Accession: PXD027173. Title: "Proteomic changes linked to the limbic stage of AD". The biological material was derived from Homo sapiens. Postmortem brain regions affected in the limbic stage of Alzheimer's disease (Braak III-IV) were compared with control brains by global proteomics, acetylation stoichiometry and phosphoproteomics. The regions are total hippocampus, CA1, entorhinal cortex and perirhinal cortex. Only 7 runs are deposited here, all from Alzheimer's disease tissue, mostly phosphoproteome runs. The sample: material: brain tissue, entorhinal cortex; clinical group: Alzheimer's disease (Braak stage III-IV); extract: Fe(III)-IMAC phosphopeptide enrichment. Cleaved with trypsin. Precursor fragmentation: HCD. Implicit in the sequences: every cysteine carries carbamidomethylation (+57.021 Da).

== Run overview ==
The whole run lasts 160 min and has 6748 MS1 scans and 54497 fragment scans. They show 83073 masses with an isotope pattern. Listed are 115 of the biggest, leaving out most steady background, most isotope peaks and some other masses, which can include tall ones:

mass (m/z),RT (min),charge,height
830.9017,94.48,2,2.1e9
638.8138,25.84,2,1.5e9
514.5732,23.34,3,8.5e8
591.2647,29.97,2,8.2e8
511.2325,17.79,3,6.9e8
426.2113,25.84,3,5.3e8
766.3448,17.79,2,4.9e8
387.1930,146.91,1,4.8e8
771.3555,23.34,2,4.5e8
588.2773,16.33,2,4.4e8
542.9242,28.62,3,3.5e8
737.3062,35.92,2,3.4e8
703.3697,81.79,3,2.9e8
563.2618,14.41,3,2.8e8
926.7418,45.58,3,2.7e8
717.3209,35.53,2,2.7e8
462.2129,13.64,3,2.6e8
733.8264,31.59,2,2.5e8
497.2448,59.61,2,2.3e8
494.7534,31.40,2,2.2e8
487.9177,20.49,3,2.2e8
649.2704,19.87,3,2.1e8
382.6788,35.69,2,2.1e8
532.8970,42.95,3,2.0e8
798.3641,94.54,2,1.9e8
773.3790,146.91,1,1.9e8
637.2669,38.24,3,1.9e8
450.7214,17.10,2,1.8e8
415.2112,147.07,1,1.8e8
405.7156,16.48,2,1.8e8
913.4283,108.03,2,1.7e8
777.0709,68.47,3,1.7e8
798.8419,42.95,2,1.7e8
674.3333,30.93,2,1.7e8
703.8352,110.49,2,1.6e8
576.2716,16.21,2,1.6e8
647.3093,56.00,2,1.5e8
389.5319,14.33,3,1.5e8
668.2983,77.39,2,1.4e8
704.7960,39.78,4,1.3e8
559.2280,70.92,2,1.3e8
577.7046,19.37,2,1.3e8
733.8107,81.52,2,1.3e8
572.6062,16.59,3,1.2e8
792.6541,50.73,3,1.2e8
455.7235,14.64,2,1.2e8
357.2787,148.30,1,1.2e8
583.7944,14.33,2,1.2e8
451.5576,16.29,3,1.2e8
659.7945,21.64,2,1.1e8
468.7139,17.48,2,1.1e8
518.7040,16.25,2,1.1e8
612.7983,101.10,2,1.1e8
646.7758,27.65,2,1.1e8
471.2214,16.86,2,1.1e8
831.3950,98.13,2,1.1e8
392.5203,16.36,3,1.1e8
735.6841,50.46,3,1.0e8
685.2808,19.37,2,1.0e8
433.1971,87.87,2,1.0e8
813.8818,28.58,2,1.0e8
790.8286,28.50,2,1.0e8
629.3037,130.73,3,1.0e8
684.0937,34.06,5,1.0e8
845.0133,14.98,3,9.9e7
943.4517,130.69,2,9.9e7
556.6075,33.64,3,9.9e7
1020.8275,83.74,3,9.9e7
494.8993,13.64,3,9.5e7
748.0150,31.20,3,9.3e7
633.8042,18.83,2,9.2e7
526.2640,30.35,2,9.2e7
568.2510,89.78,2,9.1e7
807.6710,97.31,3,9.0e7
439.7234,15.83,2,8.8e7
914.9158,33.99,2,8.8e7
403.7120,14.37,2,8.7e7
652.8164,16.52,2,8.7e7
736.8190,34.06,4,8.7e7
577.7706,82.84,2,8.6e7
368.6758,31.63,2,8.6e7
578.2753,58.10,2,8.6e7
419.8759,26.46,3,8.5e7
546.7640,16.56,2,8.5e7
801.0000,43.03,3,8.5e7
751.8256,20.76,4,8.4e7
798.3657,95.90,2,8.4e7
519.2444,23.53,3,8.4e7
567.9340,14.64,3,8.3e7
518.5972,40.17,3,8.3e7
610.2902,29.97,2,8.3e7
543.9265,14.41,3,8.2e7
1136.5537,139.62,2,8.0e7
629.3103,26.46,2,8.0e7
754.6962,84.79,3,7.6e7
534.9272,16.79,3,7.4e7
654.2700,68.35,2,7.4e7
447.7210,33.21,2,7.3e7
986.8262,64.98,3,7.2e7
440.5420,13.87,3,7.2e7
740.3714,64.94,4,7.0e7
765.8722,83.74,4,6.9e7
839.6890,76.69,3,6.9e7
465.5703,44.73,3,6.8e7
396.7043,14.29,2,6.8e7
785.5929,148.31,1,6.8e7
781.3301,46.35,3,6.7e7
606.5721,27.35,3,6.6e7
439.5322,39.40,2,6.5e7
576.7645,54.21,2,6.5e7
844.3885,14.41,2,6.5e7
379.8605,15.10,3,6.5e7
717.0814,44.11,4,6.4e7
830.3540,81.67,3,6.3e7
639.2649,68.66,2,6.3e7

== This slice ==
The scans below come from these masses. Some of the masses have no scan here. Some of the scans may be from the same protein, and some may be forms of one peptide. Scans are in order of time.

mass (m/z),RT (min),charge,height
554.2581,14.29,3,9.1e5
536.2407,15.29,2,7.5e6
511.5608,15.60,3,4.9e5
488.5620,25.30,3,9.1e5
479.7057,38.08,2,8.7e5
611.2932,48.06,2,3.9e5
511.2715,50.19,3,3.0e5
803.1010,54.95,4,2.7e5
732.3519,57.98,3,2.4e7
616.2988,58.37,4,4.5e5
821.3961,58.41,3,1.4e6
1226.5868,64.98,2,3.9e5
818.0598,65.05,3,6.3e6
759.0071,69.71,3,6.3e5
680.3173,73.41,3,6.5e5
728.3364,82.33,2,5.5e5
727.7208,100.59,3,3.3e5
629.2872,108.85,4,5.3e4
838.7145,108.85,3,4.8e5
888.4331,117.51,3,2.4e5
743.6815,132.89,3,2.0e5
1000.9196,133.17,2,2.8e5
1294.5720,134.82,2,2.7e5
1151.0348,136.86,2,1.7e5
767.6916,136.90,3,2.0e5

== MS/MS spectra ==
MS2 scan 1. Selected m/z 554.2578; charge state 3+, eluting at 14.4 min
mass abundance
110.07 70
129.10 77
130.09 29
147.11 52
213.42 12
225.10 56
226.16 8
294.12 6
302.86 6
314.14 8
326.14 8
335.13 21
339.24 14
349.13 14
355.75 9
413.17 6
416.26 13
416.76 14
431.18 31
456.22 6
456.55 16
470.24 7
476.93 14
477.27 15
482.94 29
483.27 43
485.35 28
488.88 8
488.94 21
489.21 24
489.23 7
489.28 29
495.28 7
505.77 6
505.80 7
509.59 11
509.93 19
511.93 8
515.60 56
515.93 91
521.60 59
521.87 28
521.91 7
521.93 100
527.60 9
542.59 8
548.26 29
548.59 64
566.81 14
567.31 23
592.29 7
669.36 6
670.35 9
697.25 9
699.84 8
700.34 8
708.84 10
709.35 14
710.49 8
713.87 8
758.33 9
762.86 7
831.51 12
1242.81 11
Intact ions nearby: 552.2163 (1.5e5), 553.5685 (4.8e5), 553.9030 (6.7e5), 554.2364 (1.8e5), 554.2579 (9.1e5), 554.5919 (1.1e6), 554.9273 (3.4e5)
Best candidate: HSHS[Phospho]PASS[Phospho]PKPLKK
Match confidence: 50%
Other contenders: HSHS[Phospho]PAS[Phospho]SPKPLKK (35%)
Positional isomers that this scan does not fully resolve.
Protein: Junctophilin-1 (JPH1, Q9HDC5)
Fragment matches (first sequence): 110.07 is imm. H; 129.10 is y1-H2O; 130.09 is y1-NH3; 147.11 is y1; 225.10 is b2; 339.24 is internal KPL; 349.13 is b6++; 355.75 is y6++; 431.18 is b4-H3PO4; 485.35 is y4; 521.60 is precursor-H3PO4+++; 521.93 is precursor-H3PO4+++ isotope; 548.26 is precursor-H2O+++; 566.81 is y10++; 697.25 is b6; 708.84 is b13-H3PO4++; 709.35 is b13-H3PO4++ isotope; 710.49 is y6

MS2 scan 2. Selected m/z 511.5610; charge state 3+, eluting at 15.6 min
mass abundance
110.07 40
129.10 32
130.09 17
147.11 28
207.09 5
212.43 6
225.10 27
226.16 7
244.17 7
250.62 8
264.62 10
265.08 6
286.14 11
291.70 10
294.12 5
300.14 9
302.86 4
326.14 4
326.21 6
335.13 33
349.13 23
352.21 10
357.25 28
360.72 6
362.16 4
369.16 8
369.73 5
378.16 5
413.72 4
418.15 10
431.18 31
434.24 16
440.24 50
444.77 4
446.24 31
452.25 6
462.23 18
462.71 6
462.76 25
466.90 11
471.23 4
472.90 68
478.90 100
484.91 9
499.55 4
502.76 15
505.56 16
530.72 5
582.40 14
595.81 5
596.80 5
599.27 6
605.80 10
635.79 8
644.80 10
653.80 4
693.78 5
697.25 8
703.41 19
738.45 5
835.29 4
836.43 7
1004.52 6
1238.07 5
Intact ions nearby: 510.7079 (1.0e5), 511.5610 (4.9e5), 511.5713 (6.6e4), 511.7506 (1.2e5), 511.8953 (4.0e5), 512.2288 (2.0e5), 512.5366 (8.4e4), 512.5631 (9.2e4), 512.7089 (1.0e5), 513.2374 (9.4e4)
Best candidate: HSHS[Phospho]PASS[Phospho]PKPLK
Match confidence: 95%
Protein: Junctophilin-1 (JPH1, Q9HDC5)
Fragment matches: 110.07 is imm. H; 129.10 is y1-H2O; 130.09 is y1-NH3; 147.11 is y1; 207.09 is b2-H2O; 225.10 is b2; 226.16 is internal PK; 264.62 is b5-H3PO4++; 265.08 is b4++; 291.70 is y5++; 300.14 is b6-H3PO4++; 326.21 is y6-H3PO4++; 349.13 is b6++; 357.25 is y3; 362.16 is b3; 369.73 is y7-H3PO4++; 431.18 is b4-H3PO4; 478.90 is precursor-H3PO4+++; 502.76 is y9++; 505.56 is precursor-H2O+++; 582.40 is y5; 599.27 is b6-H3PO4; 605.80 is y11-H3PO4++; 644.80 is b12-H3PO4++; 693.78 is b12++; 697.25 is b6; 738.45 is y7-H3PO4; 836.43 is y7; 1004.52 is y9

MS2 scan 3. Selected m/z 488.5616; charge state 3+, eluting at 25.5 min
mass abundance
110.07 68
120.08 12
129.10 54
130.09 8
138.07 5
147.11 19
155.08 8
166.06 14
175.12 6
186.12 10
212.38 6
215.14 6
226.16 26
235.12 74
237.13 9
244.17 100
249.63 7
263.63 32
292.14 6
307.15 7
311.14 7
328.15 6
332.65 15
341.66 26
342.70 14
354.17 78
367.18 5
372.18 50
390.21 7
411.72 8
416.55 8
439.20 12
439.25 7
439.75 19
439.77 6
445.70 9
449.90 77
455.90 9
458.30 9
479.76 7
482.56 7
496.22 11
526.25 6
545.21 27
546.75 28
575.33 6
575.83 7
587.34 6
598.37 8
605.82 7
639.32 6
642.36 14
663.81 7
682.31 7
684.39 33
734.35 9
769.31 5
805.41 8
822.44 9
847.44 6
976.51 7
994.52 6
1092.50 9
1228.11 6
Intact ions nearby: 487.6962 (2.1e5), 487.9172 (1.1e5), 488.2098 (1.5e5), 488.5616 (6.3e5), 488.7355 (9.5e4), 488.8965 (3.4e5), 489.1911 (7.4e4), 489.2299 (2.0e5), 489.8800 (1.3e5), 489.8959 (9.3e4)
Best candidate: HPHPGSS[Phospho]PETLPK
Match confidence: 85%
Other contenders: HPHPGS[Phospho]SPETLPK (15%)
Positional isomers that this scan does not fully resolve.
Protein: Coiled-coil domain-containing protein 85A (CCDC85A, Q96PX6)
Fragment matches (first sequence): 110.07 is imm. H; 129.10 is y1-H2O; 130.09 is y1-NH3; 147.11 is y1; 155.08 is internal PG; 215.14 is internal TL; 226.16 is y2-H2O; 235.12 is b2; 244.17 is y2; 263.63 is b5++; 292.14 is internal HPG; 307.15 is b6++; 328.15 is internal PET; 341.66 is b7-H3PO4++; 342.70 is y6++; 354.17 is b3-H2O; 372.18 is b3; 455.90 is precursor-H3PO4+++; 458.30 is y4; 482.56 is precursor-H2O+++; 526.25 is b5; 545.21 is b10-H2O++; 546.75 is y10++; 587.34 is y5; 663.81 is y12++; 682.31 is b7-H3PO4; 684.39 is y6; 994.52 is y10-H3PO4; 1092.50 is y10

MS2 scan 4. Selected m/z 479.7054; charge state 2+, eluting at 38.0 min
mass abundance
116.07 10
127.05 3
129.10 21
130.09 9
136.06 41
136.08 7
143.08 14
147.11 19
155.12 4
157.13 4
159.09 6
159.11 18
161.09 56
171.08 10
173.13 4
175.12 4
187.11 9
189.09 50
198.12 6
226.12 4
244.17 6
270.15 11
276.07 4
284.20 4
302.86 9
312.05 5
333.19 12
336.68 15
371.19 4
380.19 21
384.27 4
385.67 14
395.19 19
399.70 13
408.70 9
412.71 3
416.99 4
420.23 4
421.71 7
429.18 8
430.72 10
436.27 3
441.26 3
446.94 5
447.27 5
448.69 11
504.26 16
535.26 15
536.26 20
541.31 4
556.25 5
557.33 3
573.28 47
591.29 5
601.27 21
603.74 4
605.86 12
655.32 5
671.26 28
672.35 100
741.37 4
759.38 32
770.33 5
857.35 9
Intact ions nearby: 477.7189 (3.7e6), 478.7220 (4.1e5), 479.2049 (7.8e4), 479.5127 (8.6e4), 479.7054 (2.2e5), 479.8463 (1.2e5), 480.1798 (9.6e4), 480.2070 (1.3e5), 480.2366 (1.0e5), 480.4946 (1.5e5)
Best candidate: TSVS[Phospho]GNWK
Match confidence: 99%
Protein: Synapsin-1 (SYN1, P17600)
Fragment matches: 129.10 is y1-H2O; 130.09 is y1-NH3; 147.11 is y1; 159.09 is imm. W; 159.11 is internal SV-CO; 161.09 is a2; 171.08 is b2-H2O; 187.11 is internal SV; 189.09 is b2; 270.15 is b3-H2O; 333.19 is y2; 336.68 is y6-H3PO4++; 380.19 is y7-H3PO4++; 385.67 is y6++; 429.18 is y7++; 430.72 is precursor-H3PO4++; 504.26 is y4; 573.28 is y5-H3PO4; 671.26 is y5; 672.35 is y6-H3PO4; 759.38 is y7-H3PO4; 770.33 is y6; 857.35 is y7

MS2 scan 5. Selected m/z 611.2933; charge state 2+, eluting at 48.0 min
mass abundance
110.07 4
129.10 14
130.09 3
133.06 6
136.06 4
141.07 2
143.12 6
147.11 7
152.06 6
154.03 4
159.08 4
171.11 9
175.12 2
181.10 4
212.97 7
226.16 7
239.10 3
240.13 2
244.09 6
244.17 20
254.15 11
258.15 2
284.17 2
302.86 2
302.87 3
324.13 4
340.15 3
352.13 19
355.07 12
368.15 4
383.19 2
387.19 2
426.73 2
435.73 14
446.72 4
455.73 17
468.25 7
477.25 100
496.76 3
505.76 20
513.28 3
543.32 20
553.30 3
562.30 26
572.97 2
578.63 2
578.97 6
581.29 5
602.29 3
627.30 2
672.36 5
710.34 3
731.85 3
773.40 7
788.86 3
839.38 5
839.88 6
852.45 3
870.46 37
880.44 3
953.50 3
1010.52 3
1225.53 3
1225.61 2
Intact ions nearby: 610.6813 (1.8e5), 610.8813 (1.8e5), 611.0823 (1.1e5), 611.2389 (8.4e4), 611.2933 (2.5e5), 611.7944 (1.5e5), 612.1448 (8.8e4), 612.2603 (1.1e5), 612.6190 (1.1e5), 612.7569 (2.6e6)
Best candidate: LGT[Phospho]PTEPTTPK
Match confidence: 99%
Protein: Rho GTPase-activating protein 33 (ARHGAP33, O14559)
Fragment matches: 129.10 is y1-H2O; 130.09 is y1-NH3; 143.12 is a2; 147.11 is y1; 171.11 is b2; 226.16 is y2-H2O; 244.17 is y2; 254.15 is b3-H3PO4; 324.13 is a3; 352.13 is b3; 426.73 is y8-H2O++; 435.73 is y8++; 477.25 is y9-H3PO4++; 505.76 is y10-H3PO4++; 543.32 is y5; 562.30 is precursor-H3PO4++; 581.29 is b6-H3PO4; 602.29 is precursor-H2O++; 627.30 is internal PTEPTT; 672.36 is y6; 773.40 is y7; 852.45 is y8-H2O; 870.46 is y8; 880.44 is b9-H3PO4; 953.50 is y9-H3PO4; 1010.52 is y10-H3PO4

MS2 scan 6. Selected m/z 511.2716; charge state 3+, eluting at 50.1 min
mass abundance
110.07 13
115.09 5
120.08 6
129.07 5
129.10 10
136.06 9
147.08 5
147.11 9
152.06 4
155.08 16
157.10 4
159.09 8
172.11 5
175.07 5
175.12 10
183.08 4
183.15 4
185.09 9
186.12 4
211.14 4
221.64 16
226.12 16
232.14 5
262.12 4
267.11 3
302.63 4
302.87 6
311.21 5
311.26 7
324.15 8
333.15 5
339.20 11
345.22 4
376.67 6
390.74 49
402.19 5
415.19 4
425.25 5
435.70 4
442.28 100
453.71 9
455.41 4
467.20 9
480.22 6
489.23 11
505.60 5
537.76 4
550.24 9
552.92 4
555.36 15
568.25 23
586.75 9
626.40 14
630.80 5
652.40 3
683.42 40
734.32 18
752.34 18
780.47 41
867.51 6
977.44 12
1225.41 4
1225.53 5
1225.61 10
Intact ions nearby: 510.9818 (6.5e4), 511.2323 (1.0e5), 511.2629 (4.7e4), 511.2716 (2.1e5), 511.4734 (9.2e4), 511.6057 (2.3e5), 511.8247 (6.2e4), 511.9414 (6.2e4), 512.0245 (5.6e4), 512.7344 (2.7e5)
Best candidate: GSHGQTPSPGALPLGR
Match confidence: 99%
Protein: Synapsin-1 (SYN1, P17600)
Fragment matches: 110.07 is imm. H; 129.07 is internal GA; 155.08 is internal PG; 157.10 is internal PS-CO; 175.12 is y1; 183.15 is internal LP-CO; 185.09 is internal PS; 211.14 is internal LP; 221.64 is y4++; 226.12 is internal PGA; 232.14 is y2; 324.15 is b7-H2O++; 333.15 is b7++; 339.20 is internal PGAL; 345.22 is y3; 376.67 is b8++; 390.74 is y8++; 425.25 is y4-NH3; 442.28 is y4; 453.71 is b10++; 467.20 is b5; 480.22 is b11-H2O++; 489.23 is b11++; 505.60 is precursor-NH3+++; 550.24 is b6-H2O; 555.36 is y5; 568.25 is b6; 626.40 is y6; 683.42 is y7; 734.32 is b8-H2O; 752.34 is b8; 780.47 is y8; 867.51 is y9; 977.44 is b11

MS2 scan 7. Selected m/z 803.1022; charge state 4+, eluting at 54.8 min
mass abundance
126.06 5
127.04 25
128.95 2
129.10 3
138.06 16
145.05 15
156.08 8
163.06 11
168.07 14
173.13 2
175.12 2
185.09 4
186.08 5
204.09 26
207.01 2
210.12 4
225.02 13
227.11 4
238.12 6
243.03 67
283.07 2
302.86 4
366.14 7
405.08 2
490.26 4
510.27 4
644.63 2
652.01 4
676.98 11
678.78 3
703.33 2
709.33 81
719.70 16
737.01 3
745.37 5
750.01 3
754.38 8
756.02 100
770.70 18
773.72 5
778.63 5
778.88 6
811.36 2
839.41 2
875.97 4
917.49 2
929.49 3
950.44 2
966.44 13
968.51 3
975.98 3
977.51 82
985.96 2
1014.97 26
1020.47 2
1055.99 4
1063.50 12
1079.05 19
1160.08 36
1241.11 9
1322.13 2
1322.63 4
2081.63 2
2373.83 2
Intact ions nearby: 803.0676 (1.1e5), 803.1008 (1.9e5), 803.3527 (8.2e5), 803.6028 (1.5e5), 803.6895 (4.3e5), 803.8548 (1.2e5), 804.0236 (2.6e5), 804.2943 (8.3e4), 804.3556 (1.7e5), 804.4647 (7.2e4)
Best candidate: no confident match

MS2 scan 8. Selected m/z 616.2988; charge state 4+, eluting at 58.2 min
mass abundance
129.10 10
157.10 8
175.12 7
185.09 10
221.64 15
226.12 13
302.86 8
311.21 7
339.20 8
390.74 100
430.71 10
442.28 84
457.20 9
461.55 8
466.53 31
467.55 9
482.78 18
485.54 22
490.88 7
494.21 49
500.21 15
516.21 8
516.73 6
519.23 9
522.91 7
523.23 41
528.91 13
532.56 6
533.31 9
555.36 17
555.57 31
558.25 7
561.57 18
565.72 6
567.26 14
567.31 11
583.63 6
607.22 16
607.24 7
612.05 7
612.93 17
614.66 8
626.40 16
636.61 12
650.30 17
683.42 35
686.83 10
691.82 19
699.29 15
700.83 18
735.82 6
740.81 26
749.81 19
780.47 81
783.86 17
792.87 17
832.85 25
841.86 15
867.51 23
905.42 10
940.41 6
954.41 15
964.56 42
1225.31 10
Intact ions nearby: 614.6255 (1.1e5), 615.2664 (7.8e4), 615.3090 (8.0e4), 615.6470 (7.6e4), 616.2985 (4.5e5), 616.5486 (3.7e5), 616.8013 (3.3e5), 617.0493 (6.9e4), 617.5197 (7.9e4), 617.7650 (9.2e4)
Compared with scan 6, the neutral mass is about 930.37 Da heavier. Shared peaks include that scan's y4, y4++, y5, y6, y7, y8, y8++ and y9. Shifted by that mass, divided by the ion's charge: scan 6's b8++ to 841.86 (b16++ here), b11++ to 954.41 (b19++ here).
Best candidate: [Gln->pyro-Glu]-QRDAS[Phospho]PGRGSHGQTPSPGALPLGR
Match confidence: 85%
Other contenders: something else (15%)
Protein: Synapsin-1 (SYN1, P17600)
Fragment matches: 157.10 is internal PS-CO; 175.12 is y1; 185.09 is internal PS; 221.64 is y4++; 226.12 is internal PGA; 339.20 is internal PGAL; 390.74 is y8++; 442.28 is y4; 466.53 is b13+++; 482.78 is y10++; 500.21 is b14+++; 523.23 is b5-H3PO4; 532.56 is b15+++; 533.31 is y11++; 555.36 is y5; 561.57 is b16+++; 612.05 is precursor-NH3++++; 612.93 is b18+++; 614.66 is y19+++; 626.40 is y6; 636.61 is b19+++; 650.30 is b13-H3PO4++; 683.42 is y7; 699.29 is b13++; 700.83 is b14-H3PO4++; 740.81 is b14-H2O++; 749.81 is b14++; 780.47 is y8; 792.87 is b16-H3PO4++; 832.85 is b16-H2O++; 841.86 is b16++; 867.51 is y9; 905.42 is b19-H3PO4++; 954.41 is b19++; 964.56 is y10

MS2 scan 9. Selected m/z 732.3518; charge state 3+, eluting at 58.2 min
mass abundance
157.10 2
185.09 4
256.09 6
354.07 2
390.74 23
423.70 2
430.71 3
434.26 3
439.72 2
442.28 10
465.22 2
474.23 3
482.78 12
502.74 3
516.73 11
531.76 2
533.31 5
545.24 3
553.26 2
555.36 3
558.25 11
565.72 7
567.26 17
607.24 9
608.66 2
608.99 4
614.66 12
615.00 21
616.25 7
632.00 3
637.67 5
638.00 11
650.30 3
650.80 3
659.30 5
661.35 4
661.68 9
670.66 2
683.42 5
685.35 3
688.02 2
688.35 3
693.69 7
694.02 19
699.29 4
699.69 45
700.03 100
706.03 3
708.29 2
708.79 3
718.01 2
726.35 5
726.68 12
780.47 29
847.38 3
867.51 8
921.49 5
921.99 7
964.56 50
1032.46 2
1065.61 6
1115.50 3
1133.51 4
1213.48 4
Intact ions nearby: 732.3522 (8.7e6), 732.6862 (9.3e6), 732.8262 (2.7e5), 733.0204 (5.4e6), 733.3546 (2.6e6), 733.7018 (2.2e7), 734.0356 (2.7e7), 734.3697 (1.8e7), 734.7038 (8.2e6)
Compared with scan 8, this peptide measures about 267.13 Da lighter. The peaks in common include scan 8's y7, y8, y8++, y9, y10, y10++, y11++ and y19+++. Moved by the same mass, divided by the ion's charge: scan 8's b13++ to 565.72 (b11++ here), b14++ to 616.25 (b12++ here), b16++ to 708.29 (b14++ here).
Best candidate: DAS[Phospho]PGRGSHGQTPSPGALPLGR
Match confidence: 90%
Protein: Synapsin-1 (SYN1, P17600)
Fragment matches: 157.10 is internal PS-CO; 185.09 is internal PS; 256.09 is b3-H3PO4; 354.07 is b3; 390.74 is y8++; 434.26 is y9++; 442.28 is y4; 482.78 is y10++; 516.73 is b11-H3PO4++; 533.31 is y11++; 555.36 is y5; 565.72 is b11++; 567.26 is b12-H3PO4++; 607.24 is b12-H2O++; 614.66 is y19+++; 615.00 is y19+++ isotope; 616.25 is b12++; 659.30 is b14-H3PO4++; 683.42 is y7; 699.29 is b14-H2O++; 699.69 is precursor-H3PO4+++; 700.03 is precursor-H3PO4+++ isotope; 708.29 is b14++; 708.79 is b14++ isotope; 726.35 is precursor-H2O+++; 726.68 is precursor-NH3+++; 780.47 is y8; 847.38 is b9-H3PO4; 867.51 is y9; 921.49 is y19++; 921.99 is y19++ isotope; 964.56 is y10; 1032.46 is b11-H3PO4; 1065.61 is y11; 1133.51 is b12-H3PO4; 1213.48 is b12-H2O

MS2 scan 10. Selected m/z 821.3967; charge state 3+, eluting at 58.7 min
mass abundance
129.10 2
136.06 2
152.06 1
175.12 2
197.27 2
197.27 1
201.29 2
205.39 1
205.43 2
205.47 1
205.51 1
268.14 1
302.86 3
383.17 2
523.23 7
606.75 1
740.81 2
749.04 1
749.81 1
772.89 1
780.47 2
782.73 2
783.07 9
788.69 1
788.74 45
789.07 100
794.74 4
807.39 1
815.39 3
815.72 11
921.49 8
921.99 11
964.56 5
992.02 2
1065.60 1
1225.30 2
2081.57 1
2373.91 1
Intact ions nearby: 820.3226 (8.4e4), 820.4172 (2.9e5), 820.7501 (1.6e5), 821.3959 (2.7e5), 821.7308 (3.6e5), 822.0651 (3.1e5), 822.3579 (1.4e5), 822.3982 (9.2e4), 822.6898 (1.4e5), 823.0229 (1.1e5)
Same neutral mass as scan 8, at another charge. Shared peaks include that scan's b14++, y1, y8 and y10.
Best candidate: [Gln->pyro-Glu]-QRDAS[Phospho]PGRGSHGQTPSPGALPLGR
Match confidence: 90%
Protein: Synapsin-1 (SYN1, P17600)
Fragment matches: 175.12 is y1; 268.14 is b2; 383.17 is b3; 523.23 is b5-H3PO4; 606.75 is b11++; 740.81 is b14-H2O++; 749.81 is b14++; 780.47 is y8; 788.74 is precursor-H3PO4+++; 789.07 is precursor-H3PO4+++ isotope; 815.39 is precursor-H2O+++; 815.72 is precursor-NH3+++; 921.49 is y19++; 921.99 is y19++ isotope; 964.56 is y10; 1065.60 is y11

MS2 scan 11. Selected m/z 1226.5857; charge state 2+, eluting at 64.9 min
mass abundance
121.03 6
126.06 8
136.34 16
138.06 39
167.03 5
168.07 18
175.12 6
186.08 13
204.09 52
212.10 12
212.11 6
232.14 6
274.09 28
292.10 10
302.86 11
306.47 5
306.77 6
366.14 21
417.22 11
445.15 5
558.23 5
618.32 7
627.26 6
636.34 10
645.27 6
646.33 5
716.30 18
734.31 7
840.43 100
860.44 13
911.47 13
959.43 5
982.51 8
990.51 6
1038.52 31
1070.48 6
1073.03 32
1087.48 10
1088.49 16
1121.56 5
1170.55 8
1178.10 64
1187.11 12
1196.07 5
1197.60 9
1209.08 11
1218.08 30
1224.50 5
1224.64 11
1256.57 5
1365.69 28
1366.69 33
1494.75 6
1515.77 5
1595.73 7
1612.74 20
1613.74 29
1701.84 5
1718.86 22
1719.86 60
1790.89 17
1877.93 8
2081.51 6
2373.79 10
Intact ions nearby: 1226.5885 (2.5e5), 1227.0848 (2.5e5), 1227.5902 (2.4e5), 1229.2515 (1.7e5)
Best candidate: LPS[Phospho]PTSAPQQPASQAAPPTQGQGR
Match confidence: 85%
Other contenders: LPSPT[Phospho]SAPQQPASQAAPPTQGQGR (5%)
Positional isomers that this scan does not fully resolve.
Protein: Synapsin-1 (SYN1, P17600)
Fragment matches (first sequence): 175.12 is y1; 232.14 is y2; 417.22 is y4; 558.23 is b5-H2O; 636.34 is b7-H3PO4; 645.27 is b6-H2O; 646.33 is y6; 716.30 is b7-H2O; 734.31 is b7; 840.43 is y8; 911.47 is y9; 959.43 is b9; 982.51 is y10; 1087.48 is b10; 1197.60 is y12; 1218.08 is precursor-NH3++; 1365.69 is y14; 1366.69 is y14 isotope; 1612.74 is b16; 1613.74 is b16 isotope; 1701.84 is y17-NH3; 1718.86 is y17

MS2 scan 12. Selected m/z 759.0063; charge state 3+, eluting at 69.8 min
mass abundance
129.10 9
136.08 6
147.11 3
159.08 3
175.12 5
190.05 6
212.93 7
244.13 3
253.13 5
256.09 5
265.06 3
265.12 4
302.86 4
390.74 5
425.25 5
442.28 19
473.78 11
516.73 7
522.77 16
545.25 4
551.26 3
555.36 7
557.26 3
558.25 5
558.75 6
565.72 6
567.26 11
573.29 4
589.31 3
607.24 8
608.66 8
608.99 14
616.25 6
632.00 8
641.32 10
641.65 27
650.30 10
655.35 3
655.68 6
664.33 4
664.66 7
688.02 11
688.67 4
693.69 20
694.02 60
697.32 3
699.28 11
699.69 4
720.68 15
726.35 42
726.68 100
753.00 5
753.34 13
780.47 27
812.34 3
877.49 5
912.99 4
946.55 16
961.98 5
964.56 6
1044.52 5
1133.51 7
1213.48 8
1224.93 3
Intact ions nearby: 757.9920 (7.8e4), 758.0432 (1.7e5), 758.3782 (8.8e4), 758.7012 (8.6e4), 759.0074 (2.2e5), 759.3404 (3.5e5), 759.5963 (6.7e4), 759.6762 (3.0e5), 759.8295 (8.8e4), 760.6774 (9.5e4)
Relative to scan 9, the neutral mass is about 79.96 Da heavier. The peaks in common include that scan's b11++, b12++, y4, y5, y8 and y8++. Moved by the same mass, divided by the ion's charge: scan 9's y10 to 1044.52, y10++ to 522.77, y11++ to 573.29, y19+++ to 641.32.
Best candidate: DAS[Phospho]PGRGSHGQTPS[Phospho]PGALPLGR
Match confidence: 70%
Other contenders: DASPGRGS[Phospho]HGQTPS[Phospho]PGALPLGR (20%)
Positional isomers that this scan does not fully resolve.
Protein: Synapsin-1 (SYN1, P17600)
Fragment matches (first sequence): 159.08 is a2; 175.12 is y1; 256.09 is b3-H3PO4; 390.74 is y8++; 425.25 is y4-NH3; 442.28 is y4; 473.78 is y10-H3PO4++; 516.73 is b11-H3PO4++; 522.77 is y10++; 555.36 is y5; 565.72 is b11++; 567.26 is b12-H3PO4++; 573.29 is y11++; 607.24 is b12-H2O++; 616.25 is b12++; 641.32 is y19+++; 699.28 is b14-H3PO4++; 726.35 is precursor-H3PO4+++; 726.68 is precursor-H3PO4+++ isotope; 753.00 is precursor-H2O+++; 753.34 is precursor-NH3+++; 780.47 is y8; 946.55 is y10-H3PO4; 1044.52 is y10; 1133.51 is b12-H3PO4; 1213.48 is b12-H2O

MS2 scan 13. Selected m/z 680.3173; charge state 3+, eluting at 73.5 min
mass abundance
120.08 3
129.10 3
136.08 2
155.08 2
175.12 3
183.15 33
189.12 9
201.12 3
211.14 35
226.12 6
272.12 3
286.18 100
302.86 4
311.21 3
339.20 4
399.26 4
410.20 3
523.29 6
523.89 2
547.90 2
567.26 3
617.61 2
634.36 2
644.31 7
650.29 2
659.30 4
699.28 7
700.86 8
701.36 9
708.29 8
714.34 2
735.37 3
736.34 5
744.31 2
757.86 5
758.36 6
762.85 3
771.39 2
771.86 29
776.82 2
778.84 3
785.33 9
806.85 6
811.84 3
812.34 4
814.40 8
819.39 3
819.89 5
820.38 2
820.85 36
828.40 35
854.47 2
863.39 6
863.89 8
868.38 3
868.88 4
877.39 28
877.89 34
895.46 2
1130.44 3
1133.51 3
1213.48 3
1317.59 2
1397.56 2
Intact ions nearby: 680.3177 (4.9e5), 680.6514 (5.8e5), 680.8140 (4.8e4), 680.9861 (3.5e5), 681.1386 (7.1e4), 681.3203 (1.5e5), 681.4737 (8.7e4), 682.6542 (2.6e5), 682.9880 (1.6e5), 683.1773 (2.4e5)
Compared with scan 9, this peptide measures about 156.10 Da lighter. Recurring here: that scan's b14++. Shifted by that mass: scan 9's y4 to 286.18 (y3 here), y5 to 399.26 (y4 here).
Best candidate: DAS[Phospho]PGRGSHGQTPSPGALPLG
Match confidence: 75%
Other contenders: DASPGRGS[Phospho]HGQTPSPGALPLG (10%); something else (15%)
Positional isomers that this scan does not fully resolve.
Protein: Synapsin-1 (SYN1, P17600)
Fragment matches (first sequence): 155.08 is internal PG; 183.15 is internal LP-CO; 189.12 is y2; 211.14 is internal LP; 226.12 is internal PGA; 286.18 is y3; 339.20 is internal PGAL; 399.26 is y4; 410.20 is internal PSPGA; 523.29 is internal PSPGAL; 567.26 is b12-H3PO4++; 659.30 is b14-H3PO4++; 699.28 is b14-H2O++; 708.29 is b14++; 736.34 is b16-H3PO4++; 771.86 is b17-H3PO4++; 776.82 is b16-NH3++; 785.33 is b16++; 811.84 is b17-H2O++; 812.34 is b17-NH3++; 820.85 is b17++; 828.40 is b18-H3PO4++; 868.38 is b18-H2O++; 868.88 is b18-H2O++ isotope; 877.39 is b18++; 877.89 is b18++ isotope; 1130.44 is b11; 1133.51 is b12-H3PO4; 1213.48 is b12-H2O; 1317.59 is b14-H3PO4; 1397.56 is b14-H2O

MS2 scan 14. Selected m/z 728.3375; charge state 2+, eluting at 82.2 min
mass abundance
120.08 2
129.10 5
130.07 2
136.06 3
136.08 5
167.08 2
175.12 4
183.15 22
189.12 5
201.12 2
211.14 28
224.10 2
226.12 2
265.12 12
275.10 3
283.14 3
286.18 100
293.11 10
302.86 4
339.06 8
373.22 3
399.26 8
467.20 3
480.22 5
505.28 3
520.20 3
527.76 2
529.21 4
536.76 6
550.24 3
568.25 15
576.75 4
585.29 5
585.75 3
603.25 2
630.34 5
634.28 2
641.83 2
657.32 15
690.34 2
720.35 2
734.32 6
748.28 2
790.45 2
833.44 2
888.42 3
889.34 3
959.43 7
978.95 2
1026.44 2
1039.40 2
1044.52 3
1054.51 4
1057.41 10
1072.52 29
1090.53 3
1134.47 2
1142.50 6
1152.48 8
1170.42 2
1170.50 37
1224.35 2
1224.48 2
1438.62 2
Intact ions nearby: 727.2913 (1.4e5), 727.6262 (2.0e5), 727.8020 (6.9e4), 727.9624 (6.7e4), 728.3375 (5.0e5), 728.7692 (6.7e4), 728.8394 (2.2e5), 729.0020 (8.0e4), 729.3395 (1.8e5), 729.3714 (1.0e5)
Best candidate: GSHGQTPS[Phospho]PGALPLG
Match confidence: 99%
Protein: Synapsin-1 (SYN1, P17600)
Fragment matches: 183.15 is internal LP-CO; 189.12 is y2; 211.14 is internal LP; 226.12 is internal PGA; 286.18 is y3; 399.26 is y4; 467.20 is b5; 480.22 is b11-H3PO4++; 520.20 is b11-H2O++; 529.21 is b11++; 536.76 is b12-H3PO4++; 550.24 is b6-H2O; 568.25 is b6; 576.75 is b12-H2O++; 585.29 is b13-H3PO4++; 585.75 is b12++; 603.25 is internal PS[Phospho]PGAL; 634.28 is b13++; 641.83 is b14-H3PO4++; 734.32 is b8-H3PO4; 790.45 is y9-H3PO4; 888.42 is y9; 959.43 is b11-H3PO4; 1039.40 is b11-H2O; 1057.41 is b11; 1072.52 is b12-H3PO4; 1142.50 is a12; 1152.48 is b12-H2O; 1170.50 is b12

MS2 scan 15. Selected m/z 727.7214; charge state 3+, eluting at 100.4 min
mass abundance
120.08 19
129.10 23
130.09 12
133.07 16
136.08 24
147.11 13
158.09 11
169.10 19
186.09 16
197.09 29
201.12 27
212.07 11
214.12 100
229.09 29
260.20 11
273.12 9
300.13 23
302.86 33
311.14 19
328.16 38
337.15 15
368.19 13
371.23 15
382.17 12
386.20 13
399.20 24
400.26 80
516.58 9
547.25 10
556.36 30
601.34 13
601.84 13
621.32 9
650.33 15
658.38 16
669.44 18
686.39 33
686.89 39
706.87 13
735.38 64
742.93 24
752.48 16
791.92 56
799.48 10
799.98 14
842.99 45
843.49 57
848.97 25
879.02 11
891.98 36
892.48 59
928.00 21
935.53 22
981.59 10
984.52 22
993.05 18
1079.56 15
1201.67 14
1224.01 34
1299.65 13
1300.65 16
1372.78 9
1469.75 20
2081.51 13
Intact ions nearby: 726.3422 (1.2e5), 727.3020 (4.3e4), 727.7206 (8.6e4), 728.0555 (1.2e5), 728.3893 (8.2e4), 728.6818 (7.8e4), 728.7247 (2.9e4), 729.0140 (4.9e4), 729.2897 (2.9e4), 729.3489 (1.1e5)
Best candidate: VNNASLIGLGYTQT[Phospho]LRPGVK
Match confidence: 95%
Protein: Non-selective voltage-gated ion channel VDAC3 (VDAC3, Q9Y277)
Fragment matches: 129.10 is y1-H2O; 130.09 is y1-NH3; 136.08 is imm. Y; 147.11 is y1; 158.09 is internal NA-CO; 186.09 is internal NA; 197.09 is b2-NH3; 201.12 is internal SL; 214.12 is b2; 229.09 is internal NN; 273.12 is internal NAS; 300.13 is internal NNA; 311.14 is b3-NH3; 328.16 is b3; 371.23 is internal SLIG; 382.17 is b4-NH3; 386.20 is internal NASL; 399.20 is b4; 400.26 is y4; 556.36 is y5; 601.34 is y11-H3PO4++; 601.84 is y11-H3PO4++ isotope; 650.33 is y11++; 669.44 is y6; 686.39 is y13-H3PO4++; 686.89 is y13-H3PO4++ isotope; 706.87 is y12++; 735.38 is y13++; 742.93 is y14-H3PO4++; 752.48 is y7-H3PO4; 791.92 is y14++; 799.48 is y15-H3PO4++; 799.98 is y15-H3PO4++ isotope; 842.99 is y16-H3PO4++; 843.49 is y16-H3PO4++ isotope; 891.98 is y16++; 892.48 is y16++ isotope; 935.53 is y18-H3PO4++; 981.59 is y9-H3PO4; 984.52 is y18++; 1079.56 is y9; 1201.67 is y11-H3PO4; 1299.65 is y11; 1300.65 is y11 isotope; 1469.75 is y13

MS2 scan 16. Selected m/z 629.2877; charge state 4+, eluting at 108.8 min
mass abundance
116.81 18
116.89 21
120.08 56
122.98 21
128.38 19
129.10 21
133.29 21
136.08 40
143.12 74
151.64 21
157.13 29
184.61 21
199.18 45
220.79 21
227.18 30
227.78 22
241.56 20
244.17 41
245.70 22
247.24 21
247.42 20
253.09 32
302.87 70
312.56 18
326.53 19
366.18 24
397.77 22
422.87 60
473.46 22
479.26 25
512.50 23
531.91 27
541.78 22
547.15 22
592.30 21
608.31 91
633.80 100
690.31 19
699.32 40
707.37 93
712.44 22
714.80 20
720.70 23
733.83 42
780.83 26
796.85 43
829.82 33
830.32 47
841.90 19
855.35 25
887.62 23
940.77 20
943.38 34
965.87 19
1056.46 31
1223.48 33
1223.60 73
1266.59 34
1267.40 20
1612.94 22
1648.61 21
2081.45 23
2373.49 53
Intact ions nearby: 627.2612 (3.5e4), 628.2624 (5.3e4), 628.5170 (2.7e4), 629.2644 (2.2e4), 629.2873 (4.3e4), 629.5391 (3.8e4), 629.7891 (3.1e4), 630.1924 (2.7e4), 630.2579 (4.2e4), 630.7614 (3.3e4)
Best candidate: DHIIEVVGSS[Phospho]MPLIGDHQDEDK
Match confidence: 70%
Other contenders: DHIIEVVGS[Phospho]SMPLIGDHQDEDK (15%)
Positional isomers that this scan does not fully resolve.
Protein: Synapsin-1 (SYN1, P17600)
Fragment matches (first sequence): 129.10 is y1-H2O; 253.09 is b2; 366.18 is b3; 422.87 is y11+++; 479.26 is b4; 608.31 is b5; 633.80 is y11++; 699.32 is y12++; 707.37 is b6; 733.83 is y13-H3PO4++; 943.38 is y8; 1056.46 is y9; 1266.59 is y11

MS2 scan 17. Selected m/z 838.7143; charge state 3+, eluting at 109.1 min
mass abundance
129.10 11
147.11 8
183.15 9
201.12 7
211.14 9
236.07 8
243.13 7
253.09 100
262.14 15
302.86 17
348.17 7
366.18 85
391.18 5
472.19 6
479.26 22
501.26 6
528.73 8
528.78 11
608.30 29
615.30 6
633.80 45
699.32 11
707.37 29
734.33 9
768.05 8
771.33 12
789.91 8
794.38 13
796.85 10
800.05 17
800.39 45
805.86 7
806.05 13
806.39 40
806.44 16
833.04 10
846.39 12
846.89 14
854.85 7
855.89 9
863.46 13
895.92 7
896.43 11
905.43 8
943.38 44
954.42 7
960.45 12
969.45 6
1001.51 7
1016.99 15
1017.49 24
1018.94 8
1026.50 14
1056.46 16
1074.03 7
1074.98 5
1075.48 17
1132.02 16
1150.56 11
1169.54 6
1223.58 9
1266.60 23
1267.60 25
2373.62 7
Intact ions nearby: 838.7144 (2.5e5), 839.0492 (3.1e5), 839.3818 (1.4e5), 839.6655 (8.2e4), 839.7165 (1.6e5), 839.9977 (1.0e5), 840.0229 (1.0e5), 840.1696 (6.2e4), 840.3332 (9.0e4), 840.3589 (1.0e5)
Best candidate: DHIIEVVGSS[Phospho]MPLIGDHQDEDK
Match confidence: 55%
Other contenders: DHIIEVVGS[Phospho]SMPLIGDHQDEDK (45%)
Positional isomers that this scan does not fully resolve.
Protein: Synapsin-1 (SYN1, P17600)
Fragment matches (first sequence): 129.10 is y1-H2O; 147.11 is y1; 183.15 is internal PL-CO; 211.14 is internal PL; 243.13 is internal IE; 253.09 is b2; 262.14 is y2; 348.17 is b3-H2O; 366.18 is b3; 391.18 is y3; 472.19 is y8++; 479.26 is b4; 528.73 is y9++; 608.30 is b5; 633.80 is y11++; 699.32 is y12++; 707.37 is b6; 771.33 is y6; 805.86 is y15-H3PO4++; 806.05 is precursor-H3PO4+++; 806.44 is b7; 833.04 is precursor-NH3+++; 854.85 is y15++; 863.46 is b8; 943.38 is y8; 969.45 is y18-H3PO4++; 1056.46 is y9; 1074.98 is y19++; 1150.56 is b11-H3PO4; 1169.54 is y10; 1266.60 is y11; 1267.60 is y11 isotope

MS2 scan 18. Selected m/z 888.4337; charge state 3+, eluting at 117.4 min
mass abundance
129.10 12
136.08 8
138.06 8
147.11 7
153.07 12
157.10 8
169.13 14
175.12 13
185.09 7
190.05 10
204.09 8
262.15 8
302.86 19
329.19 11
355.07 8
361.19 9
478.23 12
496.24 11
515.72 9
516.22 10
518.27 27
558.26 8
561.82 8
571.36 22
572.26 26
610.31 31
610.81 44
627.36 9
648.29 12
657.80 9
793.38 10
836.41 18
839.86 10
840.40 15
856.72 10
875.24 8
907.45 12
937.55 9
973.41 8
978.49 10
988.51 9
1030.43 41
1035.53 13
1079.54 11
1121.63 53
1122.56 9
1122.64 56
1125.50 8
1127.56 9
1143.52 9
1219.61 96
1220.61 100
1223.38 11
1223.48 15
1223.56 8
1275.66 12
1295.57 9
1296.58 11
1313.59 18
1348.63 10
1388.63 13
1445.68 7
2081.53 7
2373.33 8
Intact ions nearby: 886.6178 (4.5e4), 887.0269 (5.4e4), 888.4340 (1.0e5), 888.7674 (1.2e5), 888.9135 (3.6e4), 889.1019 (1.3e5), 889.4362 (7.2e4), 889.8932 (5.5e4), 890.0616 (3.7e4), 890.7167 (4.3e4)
Best candidate: EPTSVSENEGISTIPSPVTS[Phospho]PVLSR
Match confidence: 75%
Other contenders: EPTSVSENEGISTIPSPVT[Phospho]SPVLSR (15%)
Positional isomers that this scan does not fully resolve.
Protein: Phospholipase DDHD1 (DDHD1, Q8NEL9)
Fragment matches (first sequence): 175.12 is y1; 262.15 is y2; 496.24 is b5-H2O; 518.27 is y9++; 571.36 is y5; 610.31 is y11++; 610.81 is y11++ isotope; 937.55 is y9-H3PO4; 973.41 is b9; 1030.43 is b10; 1035.53 is y9; 1121.63 is y11-H3PO4; 1122.56 is y10; 1122.64 is y11-H3PO4 isotope; 1125.50 is b11-H2O; 1143.52 is b11; 1219.61 is y11; 1220.61 is y11 isotope; 1313.59 is b13-H2O

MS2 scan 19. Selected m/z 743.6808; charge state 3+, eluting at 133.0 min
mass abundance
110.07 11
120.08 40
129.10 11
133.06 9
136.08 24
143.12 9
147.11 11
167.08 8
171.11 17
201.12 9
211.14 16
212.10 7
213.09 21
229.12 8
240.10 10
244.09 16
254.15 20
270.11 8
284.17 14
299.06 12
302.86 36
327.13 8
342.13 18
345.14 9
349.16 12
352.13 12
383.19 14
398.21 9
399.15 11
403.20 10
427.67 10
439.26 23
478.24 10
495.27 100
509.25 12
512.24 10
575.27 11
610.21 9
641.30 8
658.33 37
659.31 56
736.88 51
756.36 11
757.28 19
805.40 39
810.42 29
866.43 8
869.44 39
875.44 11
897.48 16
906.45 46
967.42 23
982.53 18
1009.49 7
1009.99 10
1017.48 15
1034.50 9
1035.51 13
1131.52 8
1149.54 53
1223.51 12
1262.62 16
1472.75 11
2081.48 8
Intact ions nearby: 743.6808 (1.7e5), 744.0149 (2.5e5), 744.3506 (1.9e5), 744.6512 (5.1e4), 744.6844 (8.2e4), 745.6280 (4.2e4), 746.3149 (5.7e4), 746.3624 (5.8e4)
Best candidate: LGT[Phospho]EEFPLIDQTFYPNHK
Match confidence: 99%
Protein: Synapsin-1 (SYN1, P17600)
Fragment matches: 110.07 is imm. H; 120.08 is imm. F; 129.10 is y1-H2O; 136.08 is imm. Y; 143.12 is a2; 147.11 is y1; 171.11 is b2; 201.12 is internal ID-CO; 211.14 is internal PL; 212.10 is internal PN; 229.12 is internal ID; 244.09 is internal DQ; 254.15 is b3-H3PO4; 284.17 is y2; 327.13 is internal DQT-H2O; 345.14 is internal DQT; 349.16 is internal PNH; 352.13 is b3; 383.19 is b4-H3PO4; 398.21 is y3; 403.20 is y6++; 439.26 is internal PLID; 478.24 is y4-NH3; 495.27 is y4; 509.25 is y8-NH3++; 512.24 is b5-H3PO4; 575.27 is y9++; 610.21 is b5; 658.33 is y5; 659.31 is b6-H3PO4; 736.88 is y12++; 756.36 is b7-H3PO4; 757.28 is b6; 805.40 is y6; 810.42 is y13++; 866.43 is y14-NH3++; 869.44 is b8-H3PO4; 906.45 is y7; 967.42 is b8; 982.53 is b9-H3PO4; 1009.49 is y17-H3PO4++; 1009.99 is y17-H3PO4++ isotope; 1017.48 is y8-NH3; 1034.50 is y8; 1131.52 is y9-H2O; 1149.54 is y9; 1262.62 is y10; 1472.75 is y12

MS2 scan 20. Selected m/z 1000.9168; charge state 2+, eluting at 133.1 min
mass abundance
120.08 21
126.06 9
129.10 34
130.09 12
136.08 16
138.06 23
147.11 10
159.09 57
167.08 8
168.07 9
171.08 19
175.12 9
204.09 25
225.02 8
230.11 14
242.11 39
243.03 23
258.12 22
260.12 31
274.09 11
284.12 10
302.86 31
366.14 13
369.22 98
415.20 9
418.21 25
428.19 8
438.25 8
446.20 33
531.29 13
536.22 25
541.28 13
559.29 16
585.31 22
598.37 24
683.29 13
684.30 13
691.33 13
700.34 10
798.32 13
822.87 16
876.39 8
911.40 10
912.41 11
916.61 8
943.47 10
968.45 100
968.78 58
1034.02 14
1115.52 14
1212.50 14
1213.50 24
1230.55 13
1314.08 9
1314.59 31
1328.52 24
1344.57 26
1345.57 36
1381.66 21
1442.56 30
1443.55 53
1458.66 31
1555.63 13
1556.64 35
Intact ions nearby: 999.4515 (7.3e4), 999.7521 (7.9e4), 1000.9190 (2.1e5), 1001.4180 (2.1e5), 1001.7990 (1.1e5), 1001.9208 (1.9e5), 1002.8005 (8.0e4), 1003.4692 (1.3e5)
Best candidate: TSAWLDDGDELDFS[Phospho]PPR
Match confidence: 99%
Protein: Rho GTPase-activating protein 33 (ARHGAP33, O14559)
Fragment matches: 120.08 is imm. F; 159.09 is imm. W; 171.08 is b2-H2O; 175.12 is y1; 242.11 is b3-H2O; 260.12 is b3; 369.22 is y3; 415.20 is internal WLD; 418.21 is a4; 428.19 is b4-H2O; 438.25 is y4-H3PO4; 446.20 is b4; 531.29 is a5; 536.22 is y4; 541.28 is b5-H2O; 559.29 is b5; 585.31 is y5-H3PO4; 683.29 is y5; 700.34 is y6-H3PO4; 798.32 is y6; 911.40 is y7; 912.41 is y7 isotope; 1212.50 is y10; 1344.57 is y12-H3PO4; 1345.57 is y12-H3PO4 isotope; 1442.56 is y12; 1443.55 is y12 isotope; 1555.63 is y13

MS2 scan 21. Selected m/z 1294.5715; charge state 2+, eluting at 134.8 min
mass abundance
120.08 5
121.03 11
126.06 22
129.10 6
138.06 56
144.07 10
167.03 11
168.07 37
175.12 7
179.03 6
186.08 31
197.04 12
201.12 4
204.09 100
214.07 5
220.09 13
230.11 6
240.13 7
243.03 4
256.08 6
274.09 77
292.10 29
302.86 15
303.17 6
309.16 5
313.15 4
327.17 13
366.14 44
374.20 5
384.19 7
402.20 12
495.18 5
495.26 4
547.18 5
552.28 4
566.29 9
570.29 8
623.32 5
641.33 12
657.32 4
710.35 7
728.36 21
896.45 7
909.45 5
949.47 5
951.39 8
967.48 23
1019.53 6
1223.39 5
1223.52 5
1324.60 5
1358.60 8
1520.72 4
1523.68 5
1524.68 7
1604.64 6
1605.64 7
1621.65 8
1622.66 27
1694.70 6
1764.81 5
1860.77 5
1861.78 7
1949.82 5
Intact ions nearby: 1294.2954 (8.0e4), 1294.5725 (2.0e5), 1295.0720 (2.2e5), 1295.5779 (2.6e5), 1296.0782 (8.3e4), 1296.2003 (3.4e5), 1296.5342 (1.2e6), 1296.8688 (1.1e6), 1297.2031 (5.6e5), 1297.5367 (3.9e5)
Best candidate: SSGVAPAASPAAPSPGSSGGGGFFSS[Phospho]LSN
Match confidence: 30%
Other contenders: SSGVAPAASPAAPSPGSSGGGGFFS[Phospho]SLSN (20%); SSGVAPAASPAAPS[Phospho]PGSSGGGGFFSSLSN (20%); SSGVAPAASPAAPSPGSS[Phospho]GGGGFFSSLSN (10%); something else (20%)
Positional isomers that this scan does not fully resolve.
Protein: Synapsin-1 (SYN1, P17600), if the peptide is right
Fragment matches (first sequence): 120.08 is imm. F; 220.09 is y2; 313.15 is b4-H2O; 374.20 is a5; 384.19 is b5-H2O; 402.20 is b5; 552.28 is b7-H2O; 570.29 is b7; 623.32 is b8-H2O; 641.33 is b8; 710.35 is b9-H2O; 728.36 is b9; 896.45 is b11; 949.47 is b12-H2O; 967.48 is b12; 1523.68 is y17-H3PO4; 1524.68 is y17-H3PO4 isotope; 1604.64 is y17-NH3; 1605.64 is y17-NH3 isotope; 1621.65 is y17; 1860.77 is y20; 1861.78 is y20 isotope

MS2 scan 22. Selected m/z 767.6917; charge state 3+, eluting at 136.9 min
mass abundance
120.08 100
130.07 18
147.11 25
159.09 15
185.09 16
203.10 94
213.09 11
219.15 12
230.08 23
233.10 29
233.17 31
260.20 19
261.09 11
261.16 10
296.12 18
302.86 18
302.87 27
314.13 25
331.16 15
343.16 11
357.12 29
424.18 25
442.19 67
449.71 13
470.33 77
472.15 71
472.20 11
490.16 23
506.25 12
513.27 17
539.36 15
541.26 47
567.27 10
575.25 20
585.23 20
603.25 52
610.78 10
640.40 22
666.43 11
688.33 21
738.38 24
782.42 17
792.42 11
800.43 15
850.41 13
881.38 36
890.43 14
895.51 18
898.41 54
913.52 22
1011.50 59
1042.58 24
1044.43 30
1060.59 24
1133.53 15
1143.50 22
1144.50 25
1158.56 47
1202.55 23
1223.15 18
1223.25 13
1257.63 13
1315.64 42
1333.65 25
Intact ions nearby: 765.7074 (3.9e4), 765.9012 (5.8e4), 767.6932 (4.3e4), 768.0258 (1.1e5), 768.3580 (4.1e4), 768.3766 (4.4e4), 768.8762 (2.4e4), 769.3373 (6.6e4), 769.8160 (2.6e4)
Best candidate: EMNDLPDTQVFICTS[Phospho]PLLK
Match confidence: 98%
Protein: 5'(3')-deoxyribonucleotidase, cytosolic type (NT5C, Q8TCD5)
Fragment matches: 120.08 is imm. F; 147.11 is y1; 185.09 is internal PD-CO; 213.09 is internal PD; 230.08 is internal ND; 233.10 is a2; 233.17 is internal FI-CO; 260.20 is y2; 261.09 is b2; 261.16 is internal FI; 296.12 is internal PDT-H2O; 314.13 is internal PDT; 343.16 is internal NDL; 357.12 is b3-H2O; 442.19 is internal PDTQ; 449.71 is y7++; 470.33 is y4; 472.15 is b4-H2O; 490.16 is b4; 506.25 is y8++; 539.36 is y5-H3PO4; 541.26 is internal PDTQV; 575.25 is a5; 585.23 is b5-H2O; 603.25 is b5; 640.40 is y6-H3PO4; 688.33 is internal PDTQVF; 738.38 is y6; 800.43 is y7-H3PO4; 881.38 is y7-NH3; 898.41 is y7; 913.52 is y8-H3PO4; 1011.50 is y8; 1044.43 is b9; 1060.59 is y9-H3PO4; 1143.50 is b10; 1144.50 is b10 isotope; 1158.56 is y9; 1257.63 is y10

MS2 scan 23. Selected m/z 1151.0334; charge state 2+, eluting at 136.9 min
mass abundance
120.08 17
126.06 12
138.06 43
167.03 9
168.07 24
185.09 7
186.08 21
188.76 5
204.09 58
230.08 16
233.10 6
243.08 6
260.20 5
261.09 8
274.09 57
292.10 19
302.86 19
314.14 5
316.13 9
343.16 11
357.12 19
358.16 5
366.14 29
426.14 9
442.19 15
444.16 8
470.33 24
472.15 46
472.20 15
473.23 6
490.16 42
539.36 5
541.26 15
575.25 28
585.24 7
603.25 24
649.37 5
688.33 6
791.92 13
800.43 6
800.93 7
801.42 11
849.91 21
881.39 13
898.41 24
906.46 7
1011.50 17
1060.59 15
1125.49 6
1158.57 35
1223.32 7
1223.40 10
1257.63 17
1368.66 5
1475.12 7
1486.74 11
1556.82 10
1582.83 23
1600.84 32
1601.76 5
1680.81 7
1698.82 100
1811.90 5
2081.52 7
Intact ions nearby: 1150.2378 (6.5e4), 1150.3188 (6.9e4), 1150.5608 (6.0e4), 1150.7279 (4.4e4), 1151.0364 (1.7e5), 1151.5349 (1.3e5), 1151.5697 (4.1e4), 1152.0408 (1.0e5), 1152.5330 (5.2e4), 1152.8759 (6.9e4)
Same neutral mass as scan 22, at another charge and at about the same time. The peaks in common include that scan's b4, b5, y2, y4, y7, y8, y9 and y10.
Best candidate: EMNDLPDTQVFICTS[Phospho]PLLK
Match confidence: 95%
Protein: 5'(3')-deoxyribonucleotidase, cytosolic type (NT5C, Q8TCD5)
Fragment matches: 120.08 is imm. F; 230.08 is internal ND; 233.10 is a2; 243.08 is b2-H2O; 260.20 is y2; 261.09 is b2; 314.14 is internal PDT; 343.16 is internal NDL; 357.12 is b3-H2O; 442.19 is internal PDTQ; 470.33 is y4; 472.15 is b4-H2O; 490.16 is b4; 539.36 is y5-H3PO4; 541.26 is internal PDTQV; 575.25 is a5; 585.24 is b5-H2O; 603.25 is b5; 688.33 is internal PDTQVF; 800.43 is y7-H3PO4; 800.93 is y14-H3PO4++; 849.91 is y14++; 881.39 is y7-NH3; 898.41 is y7; 906.46 is y15++; 1011.50 is y8; 1060.59 is y9-H3PO4; 1125.49 is b10-H2O; 1158.57 is y9; 1257.63 is y10; 1368.66 is y11-NH3; 1486.74 is y12; 1600.84 is y14-H3PO4; 1601.76 is y13; 1680.81 is y14-H2O; 1698.82 is y14; 1811.90 is y15

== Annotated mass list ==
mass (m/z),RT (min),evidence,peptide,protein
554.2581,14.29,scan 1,HSHS[Phospho]PASS[Phospho]PKPLKK (site uncertain),JPH1
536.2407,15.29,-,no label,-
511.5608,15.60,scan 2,HSHS[Phospho]PASS[Phospho]PKPLK,JPH1
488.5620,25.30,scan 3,HPHPGSS[Phospho]PETLPK (site uncertain),CCDC85A
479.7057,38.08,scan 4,TSVS[Phospho]GNWK,SYN1
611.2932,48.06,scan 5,LGT[Phospho]PTEPTTPK,ARHGAP33
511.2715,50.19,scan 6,GSHGQTPSPGALPLGR,SYN1
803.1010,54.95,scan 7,no label,-
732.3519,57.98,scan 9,DAS[Phospho]PGRGSHGQTPSPGALPLGR,SYN1
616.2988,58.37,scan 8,[Gln->pyro-Glu]-QRDAS[Phospho]PGRGSHGQTPSPGALPLGR,SYN1
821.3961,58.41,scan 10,[Gln->pyro-Glu]-QRDAS[Phospho]PGRGSHGQTPSPGALPLGR,SYN1
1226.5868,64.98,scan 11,LPS[Phospho]PTSAPQQPASQAAPPTQGQGR (site uncertain),SYN1
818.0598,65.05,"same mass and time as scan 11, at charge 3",LPS[Phospho]PTSAPQQPASQAAPPTQGQGR (site uncertain),SYN1
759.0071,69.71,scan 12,DAS[Phospho]PGRGSHGQTPS[Phospho]PGALPLGR (site uncertain),SYN1
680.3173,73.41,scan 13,DAS[Phospho]PGRGSHGQTPSPGALPLG (site uncertain),SYN1
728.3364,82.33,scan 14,GSHGQTPS[Phospho]PGALPLG,SYN1
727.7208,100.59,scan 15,VNNASLIGLGYTQT[Phospho]LRPGVK,VDAC3
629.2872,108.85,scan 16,DHIIEVVGSS[Phospho]MPLIGDHQDEDK (site uncertain),SYN1
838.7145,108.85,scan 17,DHIIEVVGSS[Phospho]MPLIGDHQDEDK (site uncertain),SYN1
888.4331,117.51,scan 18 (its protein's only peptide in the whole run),EPTSVSENEGISTIPSPVTS[Phospho]PVLSR (site uncertain),DDHD1 (rests on one peptide)
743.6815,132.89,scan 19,LGT[Phospho]EEFPLIDQTFYPNHK,SYN1
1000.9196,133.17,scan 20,TSAWLDDGDELDFS[Phospho]PPR,ARHGAP33
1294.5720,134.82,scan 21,SSGVAPAASPAAPSPGSSGGGGFFSS[Phospho]LSN (only a guess),"SYN1, if the peptide is right"
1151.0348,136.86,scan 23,EMNDLPDTQVFICTS[Phospho]PLLK,NT5C
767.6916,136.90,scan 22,EMNDLPDTQVFICTS[Phospho]PLLK,NT5C

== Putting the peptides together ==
- Scans 1 and 2: 2 peptides of Junctophilin-1 (JPH1, Q9HDC5). These scans cover residues 472-485 of its 661 residues.
- Scans 4, 6, 8, 9, 10, 11, 12, 13, 14, 16, 17 and 19: 9 peptides of Synapsin-1 (SYN1, P17600). These scans cover residues 239-256, 329-336, 382-403, 423-446 and 508-531 of its 705 residues. Scan 21 may belong here too.
- Scans 5 and 20: 2 peptides of Rho GTPase-activating protein 33 (ARHGAP33, O14559). These scans cover residues 556-566 and 714-730 of its 1287 residues.